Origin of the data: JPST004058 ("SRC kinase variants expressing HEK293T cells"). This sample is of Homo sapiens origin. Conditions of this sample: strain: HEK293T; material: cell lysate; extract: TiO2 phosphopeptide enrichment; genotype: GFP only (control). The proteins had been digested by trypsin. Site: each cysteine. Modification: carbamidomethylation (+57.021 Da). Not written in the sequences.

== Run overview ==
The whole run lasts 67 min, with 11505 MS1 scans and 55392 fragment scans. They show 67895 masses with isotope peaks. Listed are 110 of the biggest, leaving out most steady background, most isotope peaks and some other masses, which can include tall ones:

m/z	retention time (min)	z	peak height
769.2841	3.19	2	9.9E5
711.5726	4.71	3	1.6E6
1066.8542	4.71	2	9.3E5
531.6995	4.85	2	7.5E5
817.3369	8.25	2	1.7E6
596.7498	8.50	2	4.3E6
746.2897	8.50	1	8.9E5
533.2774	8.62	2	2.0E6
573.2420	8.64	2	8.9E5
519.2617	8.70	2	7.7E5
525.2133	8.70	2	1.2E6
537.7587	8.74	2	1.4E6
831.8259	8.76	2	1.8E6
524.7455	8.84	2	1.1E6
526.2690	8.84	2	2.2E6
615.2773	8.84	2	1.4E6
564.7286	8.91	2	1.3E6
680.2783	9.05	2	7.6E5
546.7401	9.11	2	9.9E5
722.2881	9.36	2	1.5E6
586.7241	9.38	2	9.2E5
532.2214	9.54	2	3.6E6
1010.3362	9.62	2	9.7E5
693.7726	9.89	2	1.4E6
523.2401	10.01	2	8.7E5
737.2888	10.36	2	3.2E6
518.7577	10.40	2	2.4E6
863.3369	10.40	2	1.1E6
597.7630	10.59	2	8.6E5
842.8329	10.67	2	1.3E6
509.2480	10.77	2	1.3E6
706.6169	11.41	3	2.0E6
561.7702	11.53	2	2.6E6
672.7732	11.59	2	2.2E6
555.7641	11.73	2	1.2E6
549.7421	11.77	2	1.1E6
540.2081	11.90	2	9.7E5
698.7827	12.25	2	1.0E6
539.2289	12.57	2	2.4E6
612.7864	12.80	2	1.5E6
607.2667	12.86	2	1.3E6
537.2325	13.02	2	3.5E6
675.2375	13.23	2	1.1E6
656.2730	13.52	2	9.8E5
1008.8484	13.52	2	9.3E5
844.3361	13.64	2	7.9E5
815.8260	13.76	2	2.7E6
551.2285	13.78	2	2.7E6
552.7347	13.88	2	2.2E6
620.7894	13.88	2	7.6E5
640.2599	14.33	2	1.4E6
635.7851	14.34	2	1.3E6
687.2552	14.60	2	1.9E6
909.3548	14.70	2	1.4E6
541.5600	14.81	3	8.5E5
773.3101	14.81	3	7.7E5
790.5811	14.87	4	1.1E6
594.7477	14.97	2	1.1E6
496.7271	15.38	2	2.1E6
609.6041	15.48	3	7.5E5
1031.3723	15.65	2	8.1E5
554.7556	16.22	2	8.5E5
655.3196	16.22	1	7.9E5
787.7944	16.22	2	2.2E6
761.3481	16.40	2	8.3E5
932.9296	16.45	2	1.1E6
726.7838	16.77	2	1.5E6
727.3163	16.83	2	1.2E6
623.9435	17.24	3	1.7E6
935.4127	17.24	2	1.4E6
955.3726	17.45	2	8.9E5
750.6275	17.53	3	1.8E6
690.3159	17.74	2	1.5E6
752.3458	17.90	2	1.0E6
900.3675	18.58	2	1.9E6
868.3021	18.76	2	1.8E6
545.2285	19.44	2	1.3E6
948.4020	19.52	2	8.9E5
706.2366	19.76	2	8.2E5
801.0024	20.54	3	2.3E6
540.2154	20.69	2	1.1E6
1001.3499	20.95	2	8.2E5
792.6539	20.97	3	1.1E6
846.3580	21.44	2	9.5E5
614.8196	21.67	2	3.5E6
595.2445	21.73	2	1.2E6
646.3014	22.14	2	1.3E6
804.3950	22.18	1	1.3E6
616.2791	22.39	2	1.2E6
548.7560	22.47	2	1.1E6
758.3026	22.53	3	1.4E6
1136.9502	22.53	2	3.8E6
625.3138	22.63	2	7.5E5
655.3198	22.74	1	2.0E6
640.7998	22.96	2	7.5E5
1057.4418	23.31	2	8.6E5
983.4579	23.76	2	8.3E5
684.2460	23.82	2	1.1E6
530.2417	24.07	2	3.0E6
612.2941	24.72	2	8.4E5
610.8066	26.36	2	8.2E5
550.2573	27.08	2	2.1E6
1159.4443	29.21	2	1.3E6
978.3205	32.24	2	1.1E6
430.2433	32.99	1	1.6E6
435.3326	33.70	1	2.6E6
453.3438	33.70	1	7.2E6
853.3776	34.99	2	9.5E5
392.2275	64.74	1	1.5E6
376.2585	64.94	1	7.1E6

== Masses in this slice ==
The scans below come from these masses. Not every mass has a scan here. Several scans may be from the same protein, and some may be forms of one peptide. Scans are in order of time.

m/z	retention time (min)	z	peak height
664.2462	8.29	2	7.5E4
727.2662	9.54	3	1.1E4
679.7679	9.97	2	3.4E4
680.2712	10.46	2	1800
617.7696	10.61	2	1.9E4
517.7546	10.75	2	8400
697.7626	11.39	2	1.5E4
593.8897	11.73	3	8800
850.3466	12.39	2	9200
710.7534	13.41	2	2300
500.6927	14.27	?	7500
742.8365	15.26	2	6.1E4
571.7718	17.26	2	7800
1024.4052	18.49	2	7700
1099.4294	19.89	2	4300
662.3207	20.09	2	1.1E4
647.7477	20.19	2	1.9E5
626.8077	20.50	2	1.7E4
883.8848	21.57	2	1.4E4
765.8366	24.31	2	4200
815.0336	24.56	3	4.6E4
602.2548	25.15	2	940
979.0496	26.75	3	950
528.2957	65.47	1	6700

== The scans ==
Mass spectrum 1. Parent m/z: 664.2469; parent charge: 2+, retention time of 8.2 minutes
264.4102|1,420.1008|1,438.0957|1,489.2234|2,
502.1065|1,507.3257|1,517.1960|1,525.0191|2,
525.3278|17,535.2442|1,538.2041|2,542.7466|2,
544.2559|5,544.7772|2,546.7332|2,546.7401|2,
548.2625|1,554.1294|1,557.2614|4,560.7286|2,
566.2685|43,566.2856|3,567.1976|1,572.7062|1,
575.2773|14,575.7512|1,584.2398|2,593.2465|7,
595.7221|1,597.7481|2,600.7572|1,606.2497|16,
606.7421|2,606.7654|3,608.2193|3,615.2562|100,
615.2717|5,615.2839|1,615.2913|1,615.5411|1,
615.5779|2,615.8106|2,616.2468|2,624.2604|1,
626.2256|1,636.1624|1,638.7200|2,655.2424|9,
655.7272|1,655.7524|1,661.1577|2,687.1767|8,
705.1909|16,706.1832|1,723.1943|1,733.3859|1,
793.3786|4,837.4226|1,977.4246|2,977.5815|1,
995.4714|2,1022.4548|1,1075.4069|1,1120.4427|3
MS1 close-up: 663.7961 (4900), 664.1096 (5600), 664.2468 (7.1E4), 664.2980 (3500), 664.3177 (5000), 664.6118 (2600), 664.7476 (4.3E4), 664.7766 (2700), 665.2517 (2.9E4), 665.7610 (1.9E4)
ID: HDS[Phospho]DTS[Phospho]PPRR
Confidence: 98%
Source protein: BUD13 homolog (BUD13, Q9BRD0)
Labelled peaks: 525.3278 y4 | 793.3786 y6 | 1075.4069 y8 | 538.2041 y8²⁺ | 595.7221 y9²⁺ | 420.1008 b3 | 636.1624 b5 | 977.4246 y8-H3PO4 | 489.2234 y8-H3PO4²⁺ | 546.7332 y9-H3PO4²⁺ | 705.1909 b6-H3PO4 | 615.2562 p-H3PO4²⁺ | 655.2424 p-H2O²⁺ | 655.7272 p-NH3²⁺

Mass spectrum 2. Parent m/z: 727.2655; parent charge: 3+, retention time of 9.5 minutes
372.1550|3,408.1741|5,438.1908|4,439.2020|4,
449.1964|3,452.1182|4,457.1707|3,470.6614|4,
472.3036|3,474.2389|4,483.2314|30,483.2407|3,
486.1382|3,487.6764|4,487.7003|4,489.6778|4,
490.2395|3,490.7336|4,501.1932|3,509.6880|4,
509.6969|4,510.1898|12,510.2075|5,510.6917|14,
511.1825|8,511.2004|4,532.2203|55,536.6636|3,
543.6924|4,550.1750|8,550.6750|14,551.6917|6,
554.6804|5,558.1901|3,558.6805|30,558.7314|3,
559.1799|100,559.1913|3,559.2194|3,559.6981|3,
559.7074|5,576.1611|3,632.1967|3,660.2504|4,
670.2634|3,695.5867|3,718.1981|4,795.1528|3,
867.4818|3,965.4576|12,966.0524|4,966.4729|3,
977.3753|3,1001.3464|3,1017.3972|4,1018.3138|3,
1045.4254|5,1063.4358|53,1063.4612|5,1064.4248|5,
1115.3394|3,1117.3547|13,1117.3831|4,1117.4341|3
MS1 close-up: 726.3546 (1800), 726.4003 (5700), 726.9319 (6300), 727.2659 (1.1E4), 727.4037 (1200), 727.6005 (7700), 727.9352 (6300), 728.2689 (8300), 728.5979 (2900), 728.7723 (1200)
ID: DEASDKSGSGEDESS[Phospho]EDEAR
Confidence: 35%
Close rivals: DEASDKSGSGEDES[Phospho]SEDEAR - 25%
The fragments leave the site open.
Source protein: RNA polymerase II-associated factor 1 homolog (PAF1, Q8N7H5), if the peptide is right
Labelled peaks, taking the likeliest candidate: 1117.3547 y9 | 559.1913 y9²⁺ | 1063.4358 b11 | 532.2203 b11²⁺ | 510.2075 y9-H3PO4²⁺ | 550.1750 y9-H2O²⁺ | 550.6750 y9-NH3²⁺ | 1045.4254 b11-H2O | 559.6981 y9²⁺ 13C

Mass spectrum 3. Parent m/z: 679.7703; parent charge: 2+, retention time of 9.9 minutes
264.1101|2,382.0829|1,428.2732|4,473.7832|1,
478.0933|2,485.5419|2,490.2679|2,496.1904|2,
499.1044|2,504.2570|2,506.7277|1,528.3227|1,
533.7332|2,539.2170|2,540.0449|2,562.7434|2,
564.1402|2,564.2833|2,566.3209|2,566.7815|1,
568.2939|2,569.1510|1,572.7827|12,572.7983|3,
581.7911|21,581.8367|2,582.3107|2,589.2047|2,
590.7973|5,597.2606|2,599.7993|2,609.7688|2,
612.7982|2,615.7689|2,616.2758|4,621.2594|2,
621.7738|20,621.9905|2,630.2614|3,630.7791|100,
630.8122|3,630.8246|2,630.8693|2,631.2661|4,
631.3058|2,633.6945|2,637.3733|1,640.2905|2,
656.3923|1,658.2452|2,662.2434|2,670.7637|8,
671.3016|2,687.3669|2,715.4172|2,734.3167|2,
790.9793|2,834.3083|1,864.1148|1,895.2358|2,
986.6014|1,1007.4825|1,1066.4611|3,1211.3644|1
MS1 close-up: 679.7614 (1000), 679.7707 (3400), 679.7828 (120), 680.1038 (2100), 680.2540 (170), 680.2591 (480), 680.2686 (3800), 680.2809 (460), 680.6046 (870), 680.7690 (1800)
ID: HGSSDIS[Phospho]S[Phospho]PRR
Confidence: 35%
Close rivals: HGSS[Phospho]DISS[Phospho]PRR - 20%; HGS[Phospho]SDISS[Phospho]PRR - 15%; HGSS[Phospho]DIS[Phospho]SPRR - 5%
The fragments leave the site open.
Source protein: BUD13 homolog (BUD13, Q9BRD0), if the peptide is right
Labelled peaks, taking the likeliest candidate: 428.2732 y3 | 539.2170 y8²⁺ | 597.2606 b6 | 1066.4611 y9-H3PO4 | 533.7332 y9-H3PO4²⁺ | 264.1101 b3-H2O | 630.7791 p-H3PO4²⁺ | 670.7637 p-H2O²⁺

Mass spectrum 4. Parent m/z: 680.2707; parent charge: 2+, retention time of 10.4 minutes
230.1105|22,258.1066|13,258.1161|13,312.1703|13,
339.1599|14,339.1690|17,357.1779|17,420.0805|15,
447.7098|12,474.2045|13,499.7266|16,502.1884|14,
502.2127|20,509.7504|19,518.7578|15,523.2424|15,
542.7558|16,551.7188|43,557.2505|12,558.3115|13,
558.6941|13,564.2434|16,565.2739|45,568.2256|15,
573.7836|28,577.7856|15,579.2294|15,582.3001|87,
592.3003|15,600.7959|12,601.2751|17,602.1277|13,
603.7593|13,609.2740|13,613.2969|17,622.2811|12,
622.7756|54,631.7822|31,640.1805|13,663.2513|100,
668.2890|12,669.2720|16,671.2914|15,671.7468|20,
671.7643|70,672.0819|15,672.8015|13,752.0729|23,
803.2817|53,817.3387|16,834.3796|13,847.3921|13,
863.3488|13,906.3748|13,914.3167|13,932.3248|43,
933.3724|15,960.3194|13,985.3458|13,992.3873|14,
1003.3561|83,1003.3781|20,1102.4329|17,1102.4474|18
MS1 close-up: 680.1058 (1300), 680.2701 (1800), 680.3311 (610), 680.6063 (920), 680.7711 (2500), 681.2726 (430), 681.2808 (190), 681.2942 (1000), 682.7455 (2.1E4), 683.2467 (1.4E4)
ID: EQVAEETS[Phospho]GDSK
Confidence: 40%
Close rivals: EQVAEETSGDS[Phospho]K - 30%; EQVAEET[Phospho]SGDSK - 15%
The fragments leave the site open.
Source protein: Replication factor C subunit 1 (RFC1, P35251)
Labelled peaks, taking the likeliest candidate: 803.2817 y7 | 932.3248 y8 | 1003.3561 y9 | 502.1884 y9²⁺ | 1102.4329 y10 | 551.7188 y10²⁺ | 258.1066 b2 | 357.1779 b3 | 557.2505 b5 | 914.3167 y8-H2O | 985.3458 y9-H2O | 339.1690 b3-H2O | 668.2890 b6-H2O | 669.2720 b6-NH3 | 230.1105 a2 | 671.7643 p-NH3²⁺

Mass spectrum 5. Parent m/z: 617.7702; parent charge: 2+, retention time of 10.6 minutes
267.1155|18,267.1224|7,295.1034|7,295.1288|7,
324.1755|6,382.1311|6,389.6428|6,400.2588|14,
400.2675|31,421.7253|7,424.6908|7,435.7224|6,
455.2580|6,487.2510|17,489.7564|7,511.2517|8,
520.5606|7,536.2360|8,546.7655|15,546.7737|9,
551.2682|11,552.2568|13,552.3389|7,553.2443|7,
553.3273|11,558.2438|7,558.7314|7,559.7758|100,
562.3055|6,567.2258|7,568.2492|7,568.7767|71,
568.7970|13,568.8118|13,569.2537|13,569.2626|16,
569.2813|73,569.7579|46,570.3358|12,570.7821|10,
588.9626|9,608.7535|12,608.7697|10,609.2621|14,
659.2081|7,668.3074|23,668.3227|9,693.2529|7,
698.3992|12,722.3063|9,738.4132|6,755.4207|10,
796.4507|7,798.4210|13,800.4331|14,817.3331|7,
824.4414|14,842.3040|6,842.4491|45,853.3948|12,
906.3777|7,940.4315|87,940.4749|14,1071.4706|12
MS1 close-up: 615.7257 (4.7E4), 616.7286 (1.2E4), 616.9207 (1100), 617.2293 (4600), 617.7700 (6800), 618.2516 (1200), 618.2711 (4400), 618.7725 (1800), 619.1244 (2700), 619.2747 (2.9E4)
ID: YMSGQTS[Phospho]PRK
Confidence: 95%
Source protein: Rab5 GDP/GTP exchange factor (RABGEF1, Q9UJ41)
Labelled peaks: 400.2675 y3 | 668.3074 y5 | 853.3948 y7 | 940.4315 y8 | 1071.4706 y9 | 536.2360 y9²⁺ | 567.2258 b5 | 570.3358 y5-H3PO4 | 698.3992 y6-H3PO4 | 755.4207 y7-H3PO4 | 842.4491 y8-H3PO4 | 421.7253 y8-H3PO4²⁺ | 487.2510 y9-H3PO4²⁺ | 267.1155 a2 | 568.7767 p-H3PO4²⁺ | 608.7697 p-H2O²⁺ | 609.2621 p-NH3²⁺

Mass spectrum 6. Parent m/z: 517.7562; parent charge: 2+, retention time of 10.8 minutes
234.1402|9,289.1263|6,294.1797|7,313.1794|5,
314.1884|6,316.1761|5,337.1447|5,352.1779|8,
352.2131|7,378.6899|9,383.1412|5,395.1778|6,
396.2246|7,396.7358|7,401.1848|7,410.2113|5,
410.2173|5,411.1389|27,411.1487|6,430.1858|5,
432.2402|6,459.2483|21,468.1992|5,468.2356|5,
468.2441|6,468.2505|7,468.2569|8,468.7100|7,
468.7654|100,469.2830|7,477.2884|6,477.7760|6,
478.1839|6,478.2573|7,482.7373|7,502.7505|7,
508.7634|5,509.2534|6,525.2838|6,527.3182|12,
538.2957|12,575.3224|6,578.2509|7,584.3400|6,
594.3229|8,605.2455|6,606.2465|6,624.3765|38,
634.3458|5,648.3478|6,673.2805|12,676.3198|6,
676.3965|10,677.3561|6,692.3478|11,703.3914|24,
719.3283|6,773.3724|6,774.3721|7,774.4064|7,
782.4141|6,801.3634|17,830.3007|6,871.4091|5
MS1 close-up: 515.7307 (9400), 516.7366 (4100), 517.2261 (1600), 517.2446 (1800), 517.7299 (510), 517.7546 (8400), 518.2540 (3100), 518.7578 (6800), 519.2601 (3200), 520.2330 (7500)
ID: SRS[Phospho]PPPVSK
Confidence: 70%
Close rivals: S[Phospho]RSPPPVSK - 25%
The fragments leave the site open.
Source protein: Serine/arginine-rich splicing factor 2 (SRSF2, Q01130)
Labelled peaks, taking the likeliest candidate: 234.1402 y2 | 527.3182 y5 | 624.3765 y6 | 411.1389 b3 | 605.2455 b5 | 801.3634 b7 | 401.1848 b7²⁺ | 773.3724 y7-H2O | 410.2173 b4-H3PO4 | 703.3914 b7-H3PO4 | 383.1412 a3 | 468.7654 p-H3PO4²⁺ | 294.1797 internal PPV

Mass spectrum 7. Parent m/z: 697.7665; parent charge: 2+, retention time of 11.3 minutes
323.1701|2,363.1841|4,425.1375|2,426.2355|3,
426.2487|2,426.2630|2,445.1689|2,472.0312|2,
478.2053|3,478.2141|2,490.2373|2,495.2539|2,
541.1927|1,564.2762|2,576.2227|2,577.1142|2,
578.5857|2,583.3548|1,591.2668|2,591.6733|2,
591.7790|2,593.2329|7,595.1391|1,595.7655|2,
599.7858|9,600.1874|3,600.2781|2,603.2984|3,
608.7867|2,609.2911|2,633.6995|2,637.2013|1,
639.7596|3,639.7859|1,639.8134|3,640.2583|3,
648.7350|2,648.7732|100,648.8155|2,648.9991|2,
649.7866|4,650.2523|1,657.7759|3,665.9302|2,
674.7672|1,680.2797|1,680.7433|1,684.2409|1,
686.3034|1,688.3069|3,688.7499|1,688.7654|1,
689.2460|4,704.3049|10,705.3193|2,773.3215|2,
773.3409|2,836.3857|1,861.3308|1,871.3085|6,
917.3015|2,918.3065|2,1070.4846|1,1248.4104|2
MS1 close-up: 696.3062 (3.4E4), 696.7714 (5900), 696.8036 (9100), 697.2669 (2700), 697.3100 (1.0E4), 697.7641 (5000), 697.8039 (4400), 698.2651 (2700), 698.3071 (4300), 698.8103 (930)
ID: KES[Phospho]VS[Phospho]PEDSEK
Confidence: 90%
Source protein: Replication factor C subunit 1 (RFC1, P35251)
Labelled peaks: 363.1841 y3 | 478.2141 y4 | 704.3049 y6 | 871.3085 y7 | 425.1375 b3 | 917.3015 b7 | 1248.4104 b10 | 686.3034 y6-H2O | 773.3215 y7-H3PO4 | 426.2355 b4-H3PO4 | 593.2329 b5-H3PO4 | 648.7732 p-H3PO4²⁺ | 688.7499 p-H2O²⁺ | 689.2460 p-NH3²⁺ | 918.3065 b7 13C

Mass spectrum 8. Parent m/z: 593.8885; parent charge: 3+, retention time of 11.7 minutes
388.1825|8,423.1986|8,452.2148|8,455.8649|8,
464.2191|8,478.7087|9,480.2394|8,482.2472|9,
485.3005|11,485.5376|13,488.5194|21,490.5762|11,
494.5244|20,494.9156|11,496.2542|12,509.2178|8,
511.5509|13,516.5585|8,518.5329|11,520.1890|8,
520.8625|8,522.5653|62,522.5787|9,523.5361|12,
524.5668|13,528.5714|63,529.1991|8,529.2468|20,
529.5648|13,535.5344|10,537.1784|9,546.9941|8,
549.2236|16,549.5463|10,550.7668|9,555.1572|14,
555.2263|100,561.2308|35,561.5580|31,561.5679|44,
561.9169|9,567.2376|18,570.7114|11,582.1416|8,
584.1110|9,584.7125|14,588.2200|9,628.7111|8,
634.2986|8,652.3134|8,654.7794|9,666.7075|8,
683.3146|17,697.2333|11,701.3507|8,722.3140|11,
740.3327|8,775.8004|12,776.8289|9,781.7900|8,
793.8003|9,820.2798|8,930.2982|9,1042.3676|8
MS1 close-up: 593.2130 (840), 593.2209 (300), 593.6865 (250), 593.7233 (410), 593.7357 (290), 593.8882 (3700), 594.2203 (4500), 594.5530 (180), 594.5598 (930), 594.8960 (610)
ID: LSGEHSES[Phospho]S[Phospho]T[Phospho]PRPR
Confidence: 30%
Close rivals: LSGEHS[Phospho]ESS[Phospho]T[Phospho]PRPR - 25%; LSGEHS[Phospho]ES[Phospho]ST[Phospho]PRPR - 5%
The fragments leave the site open.
Source protein: Pogo transposable element with ZNF domain (POGZ, Q7Z3K3), if the peptide is right
Labelled peaks, taking the likeliest candidate: 628.7111 y9²⁺ | 697.2333 y10²⁺ | 740.3327 b7 | 388.1825 y6-H3PO4²⁺ | 722.3140 b7-H2O | 561.2308 p-H3PO4³⁺ | 588.2200 p-NH3³⁺ | 561.5679 p-H3PO4³⁺ 13C

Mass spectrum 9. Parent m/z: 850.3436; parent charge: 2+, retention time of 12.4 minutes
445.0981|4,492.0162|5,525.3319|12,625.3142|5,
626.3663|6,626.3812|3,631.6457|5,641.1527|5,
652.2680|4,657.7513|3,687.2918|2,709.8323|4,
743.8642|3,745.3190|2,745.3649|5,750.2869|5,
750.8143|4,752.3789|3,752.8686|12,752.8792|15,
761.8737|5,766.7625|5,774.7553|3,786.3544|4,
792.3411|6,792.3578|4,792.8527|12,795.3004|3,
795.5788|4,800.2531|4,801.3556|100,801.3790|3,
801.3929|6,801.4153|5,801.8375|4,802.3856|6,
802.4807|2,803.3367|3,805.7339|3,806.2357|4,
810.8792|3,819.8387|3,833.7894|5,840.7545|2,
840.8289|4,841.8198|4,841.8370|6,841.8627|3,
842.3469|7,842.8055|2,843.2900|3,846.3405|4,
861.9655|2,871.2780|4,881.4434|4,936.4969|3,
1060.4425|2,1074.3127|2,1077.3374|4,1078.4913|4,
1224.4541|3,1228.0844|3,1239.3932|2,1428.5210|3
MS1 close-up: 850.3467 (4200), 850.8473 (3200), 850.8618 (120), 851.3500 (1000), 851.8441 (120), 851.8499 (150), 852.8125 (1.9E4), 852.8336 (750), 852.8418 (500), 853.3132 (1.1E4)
ID: LSGEHS[Phospho]ESS[Phospho]TPRPR
Confidence: 25%
Close rivals: LSGEHS[Phospho]ES[Phospho]STPRPR - 20%; LSGEHSES[Phospho]S[Phospho]TPRPR - 20%; LSGEHSESS[Phospho]T[Phospho]PRPR - 5%
The fragments leave the site open.
Source protein: Pogo transposable element with ZNF domain (POGZ, Q7Z3K3), if the peptide is right
Labelled peaks, taking the likeliest candidate: 525.3319 y4 | 626.3663 y5 | 750.2869 y12²⁺ | 1074.3127 b9 | 1428.5210 b12 | 801.3556 p-H3PO4²⁺ | 841.8370 p-NH3²⁺

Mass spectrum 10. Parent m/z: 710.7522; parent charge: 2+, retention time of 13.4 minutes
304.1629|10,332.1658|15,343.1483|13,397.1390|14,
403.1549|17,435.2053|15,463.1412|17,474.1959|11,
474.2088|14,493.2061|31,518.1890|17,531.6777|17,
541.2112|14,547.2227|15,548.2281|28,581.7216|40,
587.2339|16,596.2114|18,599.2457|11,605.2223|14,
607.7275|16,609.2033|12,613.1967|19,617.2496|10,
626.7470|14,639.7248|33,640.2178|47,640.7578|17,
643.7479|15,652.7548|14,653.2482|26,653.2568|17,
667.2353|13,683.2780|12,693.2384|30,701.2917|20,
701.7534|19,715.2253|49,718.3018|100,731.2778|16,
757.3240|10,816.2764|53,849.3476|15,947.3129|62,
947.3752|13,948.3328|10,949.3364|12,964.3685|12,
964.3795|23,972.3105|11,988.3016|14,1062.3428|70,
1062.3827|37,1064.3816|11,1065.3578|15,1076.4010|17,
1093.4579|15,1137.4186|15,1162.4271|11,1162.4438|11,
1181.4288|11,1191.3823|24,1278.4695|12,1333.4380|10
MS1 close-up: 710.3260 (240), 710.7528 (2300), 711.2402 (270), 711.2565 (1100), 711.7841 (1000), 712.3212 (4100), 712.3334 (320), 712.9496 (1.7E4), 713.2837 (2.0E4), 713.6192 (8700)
ID: AASEDMTS[Phospho]DEER
Confidence: 99%
Source protein: Protein capicua homolog (CIC, Q96RK0)
Labelled peaks: 304.1629 y2 | 548.2281 y4 | 715.2253 y5 | 816.2764 y6 | 947.3129 y7 | 1062.3428 y8 | 531.6777 y8²⁺ | 1191.3823 y9 | 639.7248 y10²⁺ | 605.2223 b6 | 988.3016 b9 | 617.2496 y5-H3PO4 | 718.3018 y6-H3PO4 | 849.3476 y7-H3PO4 | 964.3685 y8-H3PO4 | 701.7534 p-H2O²⁺

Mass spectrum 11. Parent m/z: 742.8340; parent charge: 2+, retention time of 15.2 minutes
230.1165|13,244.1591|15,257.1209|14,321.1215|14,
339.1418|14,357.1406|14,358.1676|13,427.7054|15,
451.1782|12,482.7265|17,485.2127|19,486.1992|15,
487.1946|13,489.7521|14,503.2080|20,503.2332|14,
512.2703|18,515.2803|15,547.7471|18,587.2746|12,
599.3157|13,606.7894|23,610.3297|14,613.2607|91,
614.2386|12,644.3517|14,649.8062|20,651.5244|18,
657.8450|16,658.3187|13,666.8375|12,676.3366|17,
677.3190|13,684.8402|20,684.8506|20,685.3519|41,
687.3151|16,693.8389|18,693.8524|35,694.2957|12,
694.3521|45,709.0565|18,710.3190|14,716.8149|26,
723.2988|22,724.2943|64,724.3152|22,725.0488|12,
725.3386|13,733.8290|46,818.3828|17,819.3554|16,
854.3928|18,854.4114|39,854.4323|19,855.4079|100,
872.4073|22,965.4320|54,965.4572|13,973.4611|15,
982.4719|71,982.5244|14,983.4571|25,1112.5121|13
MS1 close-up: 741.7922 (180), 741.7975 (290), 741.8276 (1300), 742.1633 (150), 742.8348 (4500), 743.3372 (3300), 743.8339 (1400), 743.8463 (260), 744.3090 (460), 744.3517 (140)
ID: EGSTQQLQTTS[Phospho]PK
Confidence: 85%
Close rivals: EGSTQQLQTT[Phospho]SPK - 5%
The fragments leave the site open.
Source protein: RNA-binding protein 26 (RBM26, Q5T8P6)
Labelled peaks, taking the likeliest candidate: 613.2607 y5 | 854.3928 y7 | 427.7054 y7²⁺ | 982.4719 y8 | 649.8062 y11²⁺ | 503.2080 b5 | 872.4073 b8 | 973.4611 b9 | 515.2803 y5-H3PO4 | 723.2988 y6-H2O | 724.2943 y6-NH3 | 965.4320 y8-NH3 | 482.7265 y8-H2O²⁺ | 357.1406 b4-H2O | 614.2386 b6-NH3 | 693.8524 p-H3PO4²⁺ | 733.8290 p-H2O²⁺ | 694.3521 p-H3PO4²⁺ 13C

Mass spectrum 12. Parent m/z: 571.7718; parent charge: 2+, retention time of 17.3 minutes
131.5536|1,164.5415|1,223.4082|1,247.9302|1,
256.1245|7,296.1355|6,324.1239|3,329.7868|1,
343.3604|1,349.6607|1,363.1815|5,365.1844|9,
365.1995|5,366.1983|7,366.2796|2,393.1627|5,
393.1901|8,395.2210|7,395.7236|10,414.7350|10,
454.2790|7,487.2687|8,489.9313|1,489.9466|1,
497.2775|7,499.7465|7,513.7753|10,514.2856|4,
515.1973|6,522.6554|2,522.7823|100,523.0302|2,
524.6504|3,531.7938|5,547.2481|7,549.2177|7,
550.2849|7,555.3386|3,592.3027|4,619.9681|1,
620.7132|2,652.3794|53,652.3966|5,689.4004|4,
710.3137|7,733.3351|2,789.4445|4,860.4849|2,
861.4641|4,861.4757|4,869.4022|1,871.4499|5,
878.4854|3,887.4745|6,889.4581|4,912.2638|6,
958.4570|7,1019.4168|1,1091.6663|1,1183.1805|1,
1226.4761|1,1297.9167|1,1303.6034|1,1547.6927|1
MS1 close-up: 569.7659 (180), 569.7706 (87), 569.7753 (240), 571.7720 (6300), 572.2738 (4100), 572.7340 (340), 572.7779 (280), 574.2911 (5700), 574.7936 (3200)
ID: SPAHPTPLS[Phospho]R
Confidence: 55%
Close rivals: SPAHPT[Phospho]PLSR - 30%
The fragments leave the site open.
Source protein: Metal transporter CNNM4 (CNNM4, Q6P4Q7)
Labelled peaks, taking the likeliest candidate: 958.4570 y8 | 256.1245 b3 | 393.1901 b4 | 454.2790 y4-H3PO4 | 652.3794 y6-H3PO4 | 733.3351 y6-NH3 | 789.4445 y7-H3PO4 | 869.4022 y7-H2O | 395.2210 y7-H3PO4²⁺ | 860.4849 y8-H3PO4 | 522.7823 p-H3PO4²⁺

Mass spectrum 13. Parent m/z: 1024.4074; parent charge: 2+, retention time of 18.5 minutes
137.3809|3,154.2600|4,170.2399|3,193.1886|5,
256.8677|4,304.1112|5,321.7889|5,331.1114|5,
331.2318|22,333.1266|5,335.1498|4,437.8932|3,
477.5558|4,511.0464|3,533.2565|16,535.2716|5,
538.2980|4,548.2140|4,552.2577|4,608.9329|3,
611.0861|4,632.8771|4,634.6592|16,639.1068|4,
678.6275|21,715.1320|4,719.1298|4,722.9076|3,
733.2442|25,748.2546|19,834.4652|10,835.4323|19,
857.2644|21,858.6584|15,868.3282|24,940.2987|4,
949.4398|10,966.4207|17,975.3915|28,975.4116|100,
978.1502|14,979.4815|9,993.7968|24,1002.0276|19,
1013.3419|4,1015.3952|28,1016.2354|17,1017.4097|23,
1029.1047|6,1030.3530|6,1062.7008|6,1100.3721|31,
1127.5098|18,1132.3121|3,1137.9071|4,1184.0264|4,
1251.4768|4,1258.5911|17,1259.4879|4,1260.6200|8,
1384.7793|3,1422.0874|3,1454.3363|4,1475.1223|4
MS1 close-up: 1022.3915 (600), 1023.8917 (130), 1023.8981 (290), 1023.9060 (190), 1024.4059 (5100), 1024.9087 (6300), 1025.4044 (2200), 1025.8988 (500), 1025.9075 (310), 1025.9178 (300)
ID: GRESDEDT[Phospho]EDASETDLAK
Confidence: 30%
Close rivals: GRES[Phospho]DEDTEDASETDLAK - 15%; GRESDEDTEDAS[Phospho]ETDLAK - 10%; GRESDEDTEDASET[Phospho]DLAK - 5%
The fragments leave the site open.
Source protein: Sin3 histone deacetylase corepressor complex component SDS3 (SUDS3, Q9H7L9), if the peptide is right
Labelled peaks, taking the likeliest candidate: 331.2318 y3 | 949.4398 y9 | 1259.4879 y11 | 975.4116 p-H3PO4²⁺ | 1015.3952 p-H2O²⁺

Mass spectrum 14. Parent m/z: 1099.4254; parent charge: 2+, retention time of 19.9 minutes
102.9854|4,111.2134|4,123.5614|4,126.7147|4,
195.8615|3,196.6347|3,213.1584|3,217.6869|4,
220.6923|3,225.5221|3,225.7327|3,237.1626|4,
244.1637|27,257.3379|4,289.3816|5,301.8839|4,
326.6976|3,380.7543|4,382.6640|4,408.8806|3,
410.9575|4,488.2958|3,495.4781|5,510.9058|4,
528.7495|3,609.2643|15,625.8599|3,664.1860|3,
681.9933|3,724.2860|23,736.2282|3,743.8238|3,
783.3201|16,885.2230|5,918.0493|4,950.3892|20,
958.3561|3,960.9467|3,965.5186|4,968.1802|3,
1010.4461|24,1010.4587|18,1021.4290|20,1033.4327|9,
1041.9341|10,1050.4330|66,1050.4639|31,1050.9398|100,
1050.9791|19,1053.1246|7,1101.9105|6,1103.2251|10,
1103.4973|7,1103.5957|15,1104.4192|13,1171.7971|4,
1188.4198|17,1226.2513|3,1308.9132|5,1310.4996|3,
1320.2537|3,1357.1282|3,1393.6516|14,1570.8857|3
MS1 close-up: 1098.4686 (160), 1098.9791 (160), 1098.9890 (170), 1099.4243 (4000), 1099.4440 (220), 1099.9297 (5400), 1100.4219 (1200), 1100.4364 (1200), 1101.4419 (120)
ID: unassigned

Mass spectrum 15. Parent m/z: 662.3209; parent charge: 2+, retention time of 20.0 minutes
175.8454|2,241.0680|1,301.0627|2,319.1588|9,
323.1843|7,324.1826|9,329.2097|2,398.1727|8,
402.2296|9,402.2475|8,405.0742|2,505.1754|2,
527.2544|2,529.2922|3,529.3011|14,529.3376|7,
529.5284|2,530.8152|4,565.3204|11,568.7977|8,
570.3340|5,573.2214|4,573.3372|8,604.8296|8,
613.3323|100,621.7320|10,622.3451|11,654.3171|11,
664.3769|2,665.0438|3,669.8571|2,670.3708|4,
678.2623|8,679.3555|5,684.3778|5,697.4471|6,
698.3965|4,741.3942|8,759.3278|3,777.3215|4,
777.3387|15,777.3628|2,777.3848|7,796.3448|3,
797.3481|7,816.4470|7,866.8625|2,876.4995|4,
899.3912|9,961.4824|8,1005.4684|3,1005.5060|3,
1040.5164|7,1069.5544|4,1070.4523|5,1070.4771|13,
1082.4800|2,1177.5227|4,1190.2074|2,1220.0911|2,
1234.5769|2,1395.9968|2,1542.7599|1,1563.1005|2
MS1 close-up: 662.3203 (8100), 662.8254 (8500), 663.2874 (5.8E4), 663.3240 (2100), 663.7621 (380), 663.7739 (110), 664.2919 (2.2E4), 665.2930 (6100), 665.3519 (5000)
ID: RPS[Phospho]STSVPLGDK
Confidence: 65%
Close rivals: RPSS[Phospho]TSVPLGDK - 30%
The fragments leave the site open.
Source protein: Nuclear distribution protein nudE homolog 1 (NDE1, Q9NXR1)
Labelled peaks, taking the likeliest candidate: 319.1588 y3 | 529.3011 y5 | 816.4470 y8 | 1070.4771 y10 | 398.1727 b7²⁺ | 1005.4684 b9 | 1177.5227 b11 | 1069.5544 y11-H3PO4 | 323.1843 b3-H3PO4 | 678.2623 b6-H2O | 777.3215 b7-H2O | 613.3323 p-H3PO4²⁺

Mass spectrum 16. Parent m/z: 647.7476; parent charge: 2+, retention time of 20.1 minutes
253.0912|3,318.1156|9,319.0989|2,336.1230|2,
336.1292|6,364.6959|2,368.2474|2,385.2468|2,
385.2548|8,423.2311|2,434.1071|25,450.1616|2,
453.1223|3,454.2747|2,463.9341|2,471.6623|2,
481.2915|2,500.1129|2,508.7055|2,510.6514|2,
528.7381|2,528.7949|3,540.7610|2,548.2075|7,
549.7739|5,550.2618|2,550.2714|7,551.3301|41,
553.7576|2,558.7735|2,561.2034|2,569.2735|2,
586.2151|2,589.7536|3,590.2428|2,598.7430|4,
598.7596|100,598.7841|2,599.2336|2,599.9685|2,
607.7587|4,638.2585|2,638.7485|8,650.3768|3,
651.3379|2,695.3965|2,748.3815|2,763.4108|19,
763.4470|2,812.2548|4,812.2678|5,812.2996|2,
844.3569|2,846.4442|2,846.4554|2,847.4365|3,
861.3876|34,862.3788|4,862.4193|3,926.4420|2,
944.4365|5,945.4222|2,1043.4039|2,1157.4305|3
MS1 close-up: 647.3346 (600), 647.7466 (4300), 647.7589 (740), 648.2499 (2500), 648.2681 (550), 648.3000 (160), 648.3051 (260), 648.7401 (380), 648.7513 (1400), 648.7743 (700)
ID: HDT[Phospho]PDPS[Phospho]PLR
Confidence: 99%
Source protein: BUD13 homolog (BUD13, Q9BRD0)
Labelled peaks: 385.2548 y3 | 861.3876 y7 | 1157.4305 y9 | 253.0912 b2 | 434.1071 b3 | 454.2747 y4-H3PO4 | 551.3301 y5-H3PO4 | 763.4108 y7-H3PO4 | 844.3569 y7-NH3 | 944.4365 y8-H3PO4 | 336.1292 b3-H3PO4 | 548.2075 b5-H3PO4 | 812.2548 b7-H3PO4 | 598.7596 p-H3PO4²⁺ | 638.7485 p-H2O²⁺

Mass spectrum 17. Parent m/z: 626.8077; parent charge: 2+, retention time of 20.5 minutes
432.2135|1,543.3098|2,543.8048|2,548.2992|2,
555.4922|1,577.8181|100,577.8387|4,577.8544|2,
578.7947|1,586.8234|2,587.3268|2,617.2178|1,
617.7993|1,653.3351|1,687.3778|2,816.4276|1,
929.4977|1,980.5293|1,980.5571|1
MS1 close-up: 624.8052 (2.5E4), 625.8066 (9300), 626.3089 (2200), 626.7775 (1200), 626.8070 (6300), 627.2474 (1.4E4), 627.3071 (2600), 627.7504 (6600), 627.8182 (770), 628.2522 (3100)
ID: S[Phospho]RIEQGIVDR
Confidence: 99%
Source protein: Volume-regulated anion channel subunit LRRC8A (LRRC8A, Q8IWT6)
Labelled peaks: 687.3778 y6 | 816.4276 y7 | 929.4977 y8 | 543.3098 y9²⁺ | 653.3351 b6-H3PO4 | 980.5293 b9-H3PO4 | 577.8181 p-H3PO4²⁺ | 617.7993 p-H2O²⁺

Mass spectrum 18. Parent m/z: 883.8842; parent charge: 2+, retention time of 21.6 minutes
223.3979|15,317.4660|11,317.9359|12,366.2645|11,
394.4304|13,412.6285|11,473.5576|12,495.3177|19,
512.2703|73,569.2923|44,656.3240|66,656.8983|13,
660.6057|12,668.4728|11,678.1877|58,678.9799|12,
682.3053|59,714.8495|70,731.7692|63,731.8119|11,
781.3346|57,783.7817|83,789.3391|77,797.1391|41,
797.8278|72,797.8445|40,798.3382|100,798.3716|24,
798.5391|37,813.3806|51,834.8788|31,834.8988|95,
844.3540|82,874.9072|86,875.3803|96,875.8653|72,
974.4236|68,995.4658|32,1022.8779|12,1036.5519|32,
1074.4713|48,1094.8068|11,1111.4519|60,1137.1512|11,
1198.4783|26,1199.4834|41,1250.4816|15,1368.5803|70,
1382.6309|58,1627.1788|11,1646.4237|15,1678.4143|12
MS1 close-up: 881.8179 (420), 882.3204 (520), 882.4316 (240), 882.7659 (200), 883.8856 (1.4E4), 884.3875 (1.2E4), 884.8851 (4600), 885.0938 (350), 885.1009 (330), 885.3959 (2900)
ID: ATPELGSSENSASS[Phospho]PPR
Confidence: 60%
Close rivals: ATPELGSSENSAS[Phospho]SPPR - 15%; ATPELGSSENS[Phospho]ASSPPR - 5%
The fragments leave the site open.
Source protein: Fanconi anemia group J protein (BRIP1, Q9BX63)
Labelled peaks, taking the likeliest candidate: 781.3346 y7 | 1111.4519 y10 | 1198.4783 y11 | 1368.5803 y13 | 797.8445 y15²⁺ | 512.2703 b5 | 569.2923 b6 | 656.3240 b7 | 789.3391 y15-NH3²⁺ | 834.8988 p-H3PO4²⁺ | 875.3803 p-NH3²⁺

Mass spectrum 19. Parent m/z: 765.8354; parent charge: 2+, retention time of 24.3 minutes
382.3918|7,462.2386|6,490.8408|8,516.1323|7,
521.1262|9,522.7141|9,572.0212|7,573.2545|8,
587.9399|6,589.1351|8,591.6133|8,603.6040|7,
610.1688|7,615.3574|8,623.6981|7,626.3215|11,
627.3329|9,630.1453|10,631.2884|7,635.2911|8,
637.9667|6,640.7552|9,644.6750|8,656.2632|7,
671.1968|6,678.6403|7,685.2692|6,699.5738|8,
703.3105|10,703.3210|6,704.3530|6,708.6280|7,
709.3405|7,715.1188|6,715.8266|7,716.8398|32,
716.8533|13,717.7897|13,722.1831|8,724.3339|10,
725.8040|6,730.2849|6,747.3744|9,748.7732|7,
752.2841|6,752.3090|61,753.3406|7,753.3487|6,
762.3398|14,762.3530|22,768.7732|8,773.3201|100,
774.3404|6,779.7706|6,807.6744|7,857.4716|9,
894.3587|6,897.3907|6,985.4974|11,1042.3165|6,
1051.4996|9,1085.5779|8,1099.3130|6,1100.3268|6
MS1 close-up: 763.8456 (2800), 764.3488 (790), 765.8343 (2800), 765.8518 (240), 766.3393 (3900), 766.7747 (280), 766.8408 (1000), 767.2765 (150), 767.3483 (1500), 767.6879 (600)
ID: NKAS[Phospho]PQSEFMPSK
Confidence: 40%
Close rivals: NKASPQS[Phospho]EFMPSK - 15%
The fragments leave the site open.
Source protein: Anillin (ANLN, Q9NQW6), if the peptide is right
Labelled peaks, taking the likeliest candidate: 462.2386 y4 | 640.7552 b11-NH3²⁺ | 716.8533 p-H3PO4²⁺

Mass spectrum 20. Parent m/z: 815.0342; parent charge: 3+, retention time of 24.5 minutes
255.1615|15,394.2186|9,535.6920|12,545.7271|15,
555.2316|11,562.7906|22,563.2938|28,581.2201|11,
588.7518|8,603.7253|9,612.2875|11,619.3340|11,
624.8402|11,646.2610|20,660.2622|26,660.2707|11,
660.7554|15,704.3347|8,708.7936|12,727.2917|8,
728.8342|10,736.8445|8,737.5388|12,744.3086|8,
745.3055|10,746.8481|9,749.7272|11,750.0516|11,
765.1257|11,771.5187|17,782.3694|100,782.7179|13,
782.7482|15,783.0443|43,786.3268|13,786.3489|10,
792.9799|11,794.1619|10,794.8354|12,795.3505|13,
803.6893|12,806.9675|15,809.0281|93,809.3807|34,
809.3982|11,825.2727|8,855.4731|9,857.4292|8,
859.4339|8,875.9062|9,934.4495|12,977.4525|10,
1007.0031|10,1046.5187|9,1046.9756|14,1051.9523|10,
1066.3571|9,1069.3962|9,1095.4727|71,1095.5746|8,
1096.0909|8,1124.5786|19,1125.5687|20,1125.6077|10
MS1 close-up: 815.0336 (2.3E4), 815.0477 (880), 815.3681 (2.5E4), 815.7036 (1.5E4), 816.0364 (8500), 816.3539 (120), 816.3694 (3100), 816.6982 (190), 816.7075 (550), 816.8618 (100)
ID: RPAS[Phospho]PSS[Phospho]PEHLPATPAESPAQR
Confidence: 60%
Close rivals: RPAS[Phospho]PS[Phospho]SPEHLPATPAESPAQR - 25%; RPASPS[Phospho]S[Phospho]PEHLPATPAESPAQR - 5%
The fragments leave the site open.
Source protein: Sin3 histone deacetylase corepressor complex component SDS3 (SUDS3, Q9H7L9)
Labelled peaks, taking the likeliest candidate: 1124.5786 y11 | 562.7906 y11²⁺ | 619.3340 y12²⁺ | 1095.4727 y20²⁺ | 603.7253 b10²⁺ | 660.2622 b11²⁺ | 708.7936 b12²⁺ | 744.3086 b13²⁺ | 794.8354 b14²⁺ | 875.9062 y16-NH3²⁺ | 394.2186 b4-H3PO4 | 745.3055 b7-H3PO4 | 825.2727 b7-H2O | 786.3268 b14-NH3²⁺ | 782.3694 p-H3PO4³⁺ | 809.0281 p-H2O³⁺ | 563.2938 y11²⁺ 13C

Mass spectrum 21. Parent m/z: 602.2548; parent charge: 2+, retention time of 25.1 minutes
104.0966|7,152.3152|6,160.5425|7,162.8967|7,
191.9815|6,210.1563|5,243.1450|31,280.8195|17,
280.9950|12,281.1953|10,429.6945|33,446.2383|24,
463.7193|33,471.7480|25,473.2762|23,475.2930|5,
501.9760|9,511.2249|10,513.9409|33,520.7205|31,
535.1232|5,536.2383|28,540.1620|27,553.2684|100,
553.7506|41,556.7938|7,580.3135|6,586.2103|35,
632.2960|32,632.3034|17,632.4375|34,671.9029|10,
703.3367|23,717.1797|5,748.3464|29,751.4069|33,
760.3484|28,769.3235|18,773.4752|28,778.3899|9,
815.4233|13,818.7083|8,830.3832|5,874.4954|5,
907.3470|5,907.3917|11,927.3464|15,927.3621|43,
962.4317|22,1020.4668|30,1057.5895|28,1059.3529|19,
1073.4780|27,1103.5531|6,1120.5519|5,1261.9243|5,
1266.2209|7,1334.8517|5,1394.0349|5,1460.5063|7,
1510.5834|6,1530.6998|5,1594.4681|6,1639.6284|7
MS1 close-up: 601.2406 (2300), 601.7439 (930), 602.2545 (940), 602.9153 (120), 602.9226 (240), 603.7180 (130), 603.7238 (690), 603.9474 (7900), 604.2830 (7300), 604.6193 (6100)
ID: YLS[Phospho]GADAGVDR
Confidence: 98%
Source protein: BUD13 homolog (BUD13, Q9BRD0)
Labelled peaks: 446.2383 y4 | 632.3034 y6 | 703.3367 y7 | 760.3484 y8 | 927.3621 y9 | 520.7205 y10²⁺ | 553.2684 p-H3PO4²⁺

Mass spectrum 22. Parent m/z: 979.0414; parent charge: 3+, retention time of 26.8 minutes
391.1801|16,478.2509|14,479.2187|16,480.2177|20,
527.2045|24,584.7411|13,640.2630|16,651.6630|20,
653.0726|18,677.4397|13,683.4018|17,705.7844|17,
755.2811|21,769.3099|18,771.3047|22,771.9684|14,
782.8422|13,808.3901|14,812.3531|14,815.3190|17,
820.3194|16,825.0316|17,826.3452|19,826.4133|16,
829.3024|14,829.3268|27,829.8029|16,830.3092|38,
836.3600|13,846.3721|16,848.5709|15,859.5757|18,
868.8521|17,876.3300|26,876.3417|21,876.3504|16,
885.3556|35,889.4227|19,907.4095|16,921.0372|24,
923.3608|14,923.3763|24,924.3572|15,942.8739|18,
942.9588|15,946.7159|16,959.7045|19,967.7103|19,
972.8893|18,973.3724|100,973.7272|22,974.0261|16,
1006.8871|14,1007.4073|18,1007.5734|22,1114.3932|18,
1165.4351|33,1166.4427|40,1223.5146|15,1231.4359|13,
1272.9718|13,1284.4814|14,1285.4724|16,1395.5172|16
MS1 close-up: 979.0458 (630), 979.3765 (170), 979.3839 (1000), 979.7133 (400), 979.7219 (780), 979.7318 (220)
ID: HSTS[Phospho]PSLDSEYNEELNEDDSQSDEK
Confidence: 35%
Close rivals: HSTSPSLDSEY[Phospho]NEELNEDDSQSDEK - 25%; HSTSPS[Phospho]LDSEYNEELNEDDSQSDEK - 10%; HSTSPSLDS[Phospho]EYNEELNEDDSQSDEK - 10%
The fragments leave the site open.
Source protein: Replication factor C subunit 1 (RFC1, P35251), if the peptide is right
Labelled peaks, taking the likeliest candidate: 391.1801 y3 | 923.3608 y8 | 1166.4427 y10 | 640.2630 y11²⁺ | 769.3099 y13²⁺ | 826.3452 y14²⁺ | 1284.4814 b11 | 885.3556 b15²⁺ | 1006.8871 b17²⁺ | 1165.4351 b20²⁺ | 1272.9718 b22²⁺ | 1007.4073 y17-NH3²⁺ | 755.2811 b13-H2O²⁺ | 836.3600 b15-H3PO4²⁺ | 876.3417 b15-H2O²⁺ | 973.3724 p-NH3³⁺ | 924.3572 y8 13C

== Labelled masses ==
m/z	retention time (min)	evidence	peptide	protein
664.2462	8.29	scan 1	HDS[Phospho]DTS[Phospho]PPRR	BUD13
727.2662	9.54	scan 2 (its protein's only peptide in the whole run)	DEASDKSGSGEDESS[Phospho]EDEAR (only a guess)	PAF1, if the peptide is right (rests on one peptide)
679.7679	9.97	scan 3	HGSSDIS[Phospho]S[Phospho]PRR (only a guess)	BUD13, if the peptide is right
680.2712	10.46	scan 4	EQVAEETS[Phospho]GDSK (site uncertain)	RFC1
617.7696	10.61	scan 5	YMSGQTS[Phospho]PRK	RABGEF1
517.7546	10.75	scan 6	SRS[Phospho]PPPVSK (site uncertain)	SRSF2
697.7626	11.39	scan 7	KES[Phospho]VS[Phospho]PEDSEK	RFC1
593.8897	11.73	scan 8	LSGEHSES[Phospho]S[Phospho]T[Phospho]PRPR (only a guess)	POGZ, if the peptide is right
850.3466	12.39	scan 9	LSGEHS[Phospho]ESS[Phospho]TPRPR (only a guess)	POGZ, if the peptide is right
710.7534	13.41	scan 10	AASEDMTS[Phospho]DEER	CIC
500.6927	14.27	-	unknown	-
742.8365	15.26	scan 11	EGSTQQLQTTS[Phospho]PK (site uncertain)	RBM26
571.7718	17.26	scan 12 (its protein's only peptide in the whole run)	SPAHPTPLS[Phospho]R (site uncertain)	CNNM4 (rests on one peptide)
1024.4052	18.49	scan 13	GRESDEDT[Phospho]EDASETDLAK (only a guess)	SUDS3, if the peptide is right
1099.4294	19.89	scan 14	unknown	-
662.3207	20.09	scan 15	RPS[Phospho]STSVPLGDK (site uncertain)	NDE1
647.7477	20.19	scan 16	HDT[Phospho]PDPS[Phospho]PLR	BUD13
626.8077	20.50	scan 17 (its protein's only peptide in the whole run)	S[Phospho]RIEQGIVDR	LRRC8A (rests on one peptide)
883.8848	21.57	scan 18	ATPELGSSENSASS[Phospho]PPR (site uncertain)	BRIP1
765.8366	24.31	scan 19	NKAS[Phospho]PQSEFMPSK (only a guess)	ANLN, if the peptide is right
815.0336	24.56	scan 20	RPAS[Phospho]PSS[Phospho]PEHLPATPAESPAQR (site uncertain)	SUDS3
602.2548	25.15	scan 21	YLS[Phospho]GADAGVDR	BUD13
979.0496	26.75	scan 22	HSTS[Phospho]PSLDSEYNEELNEDDSQSDEK (only a guess)	RFC1, if the peptide is right
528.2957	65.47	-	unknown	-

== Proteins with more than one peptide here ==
- Scans 1, 16 and 21: 3 peptides of BUD13 homolog (BUD13, Q9BRD0). These scans cover residues 16-26, 157-166 and 170-179 of its 619 residues. Scan 3 may belong here too.
- Scans 4 and 7: 2 peptides of Replication factor C subunit 1 (RFC1, P35251). These scans cover residues 364-374 and 557-568 of its 1148 residues. Scan 22 may belong here too.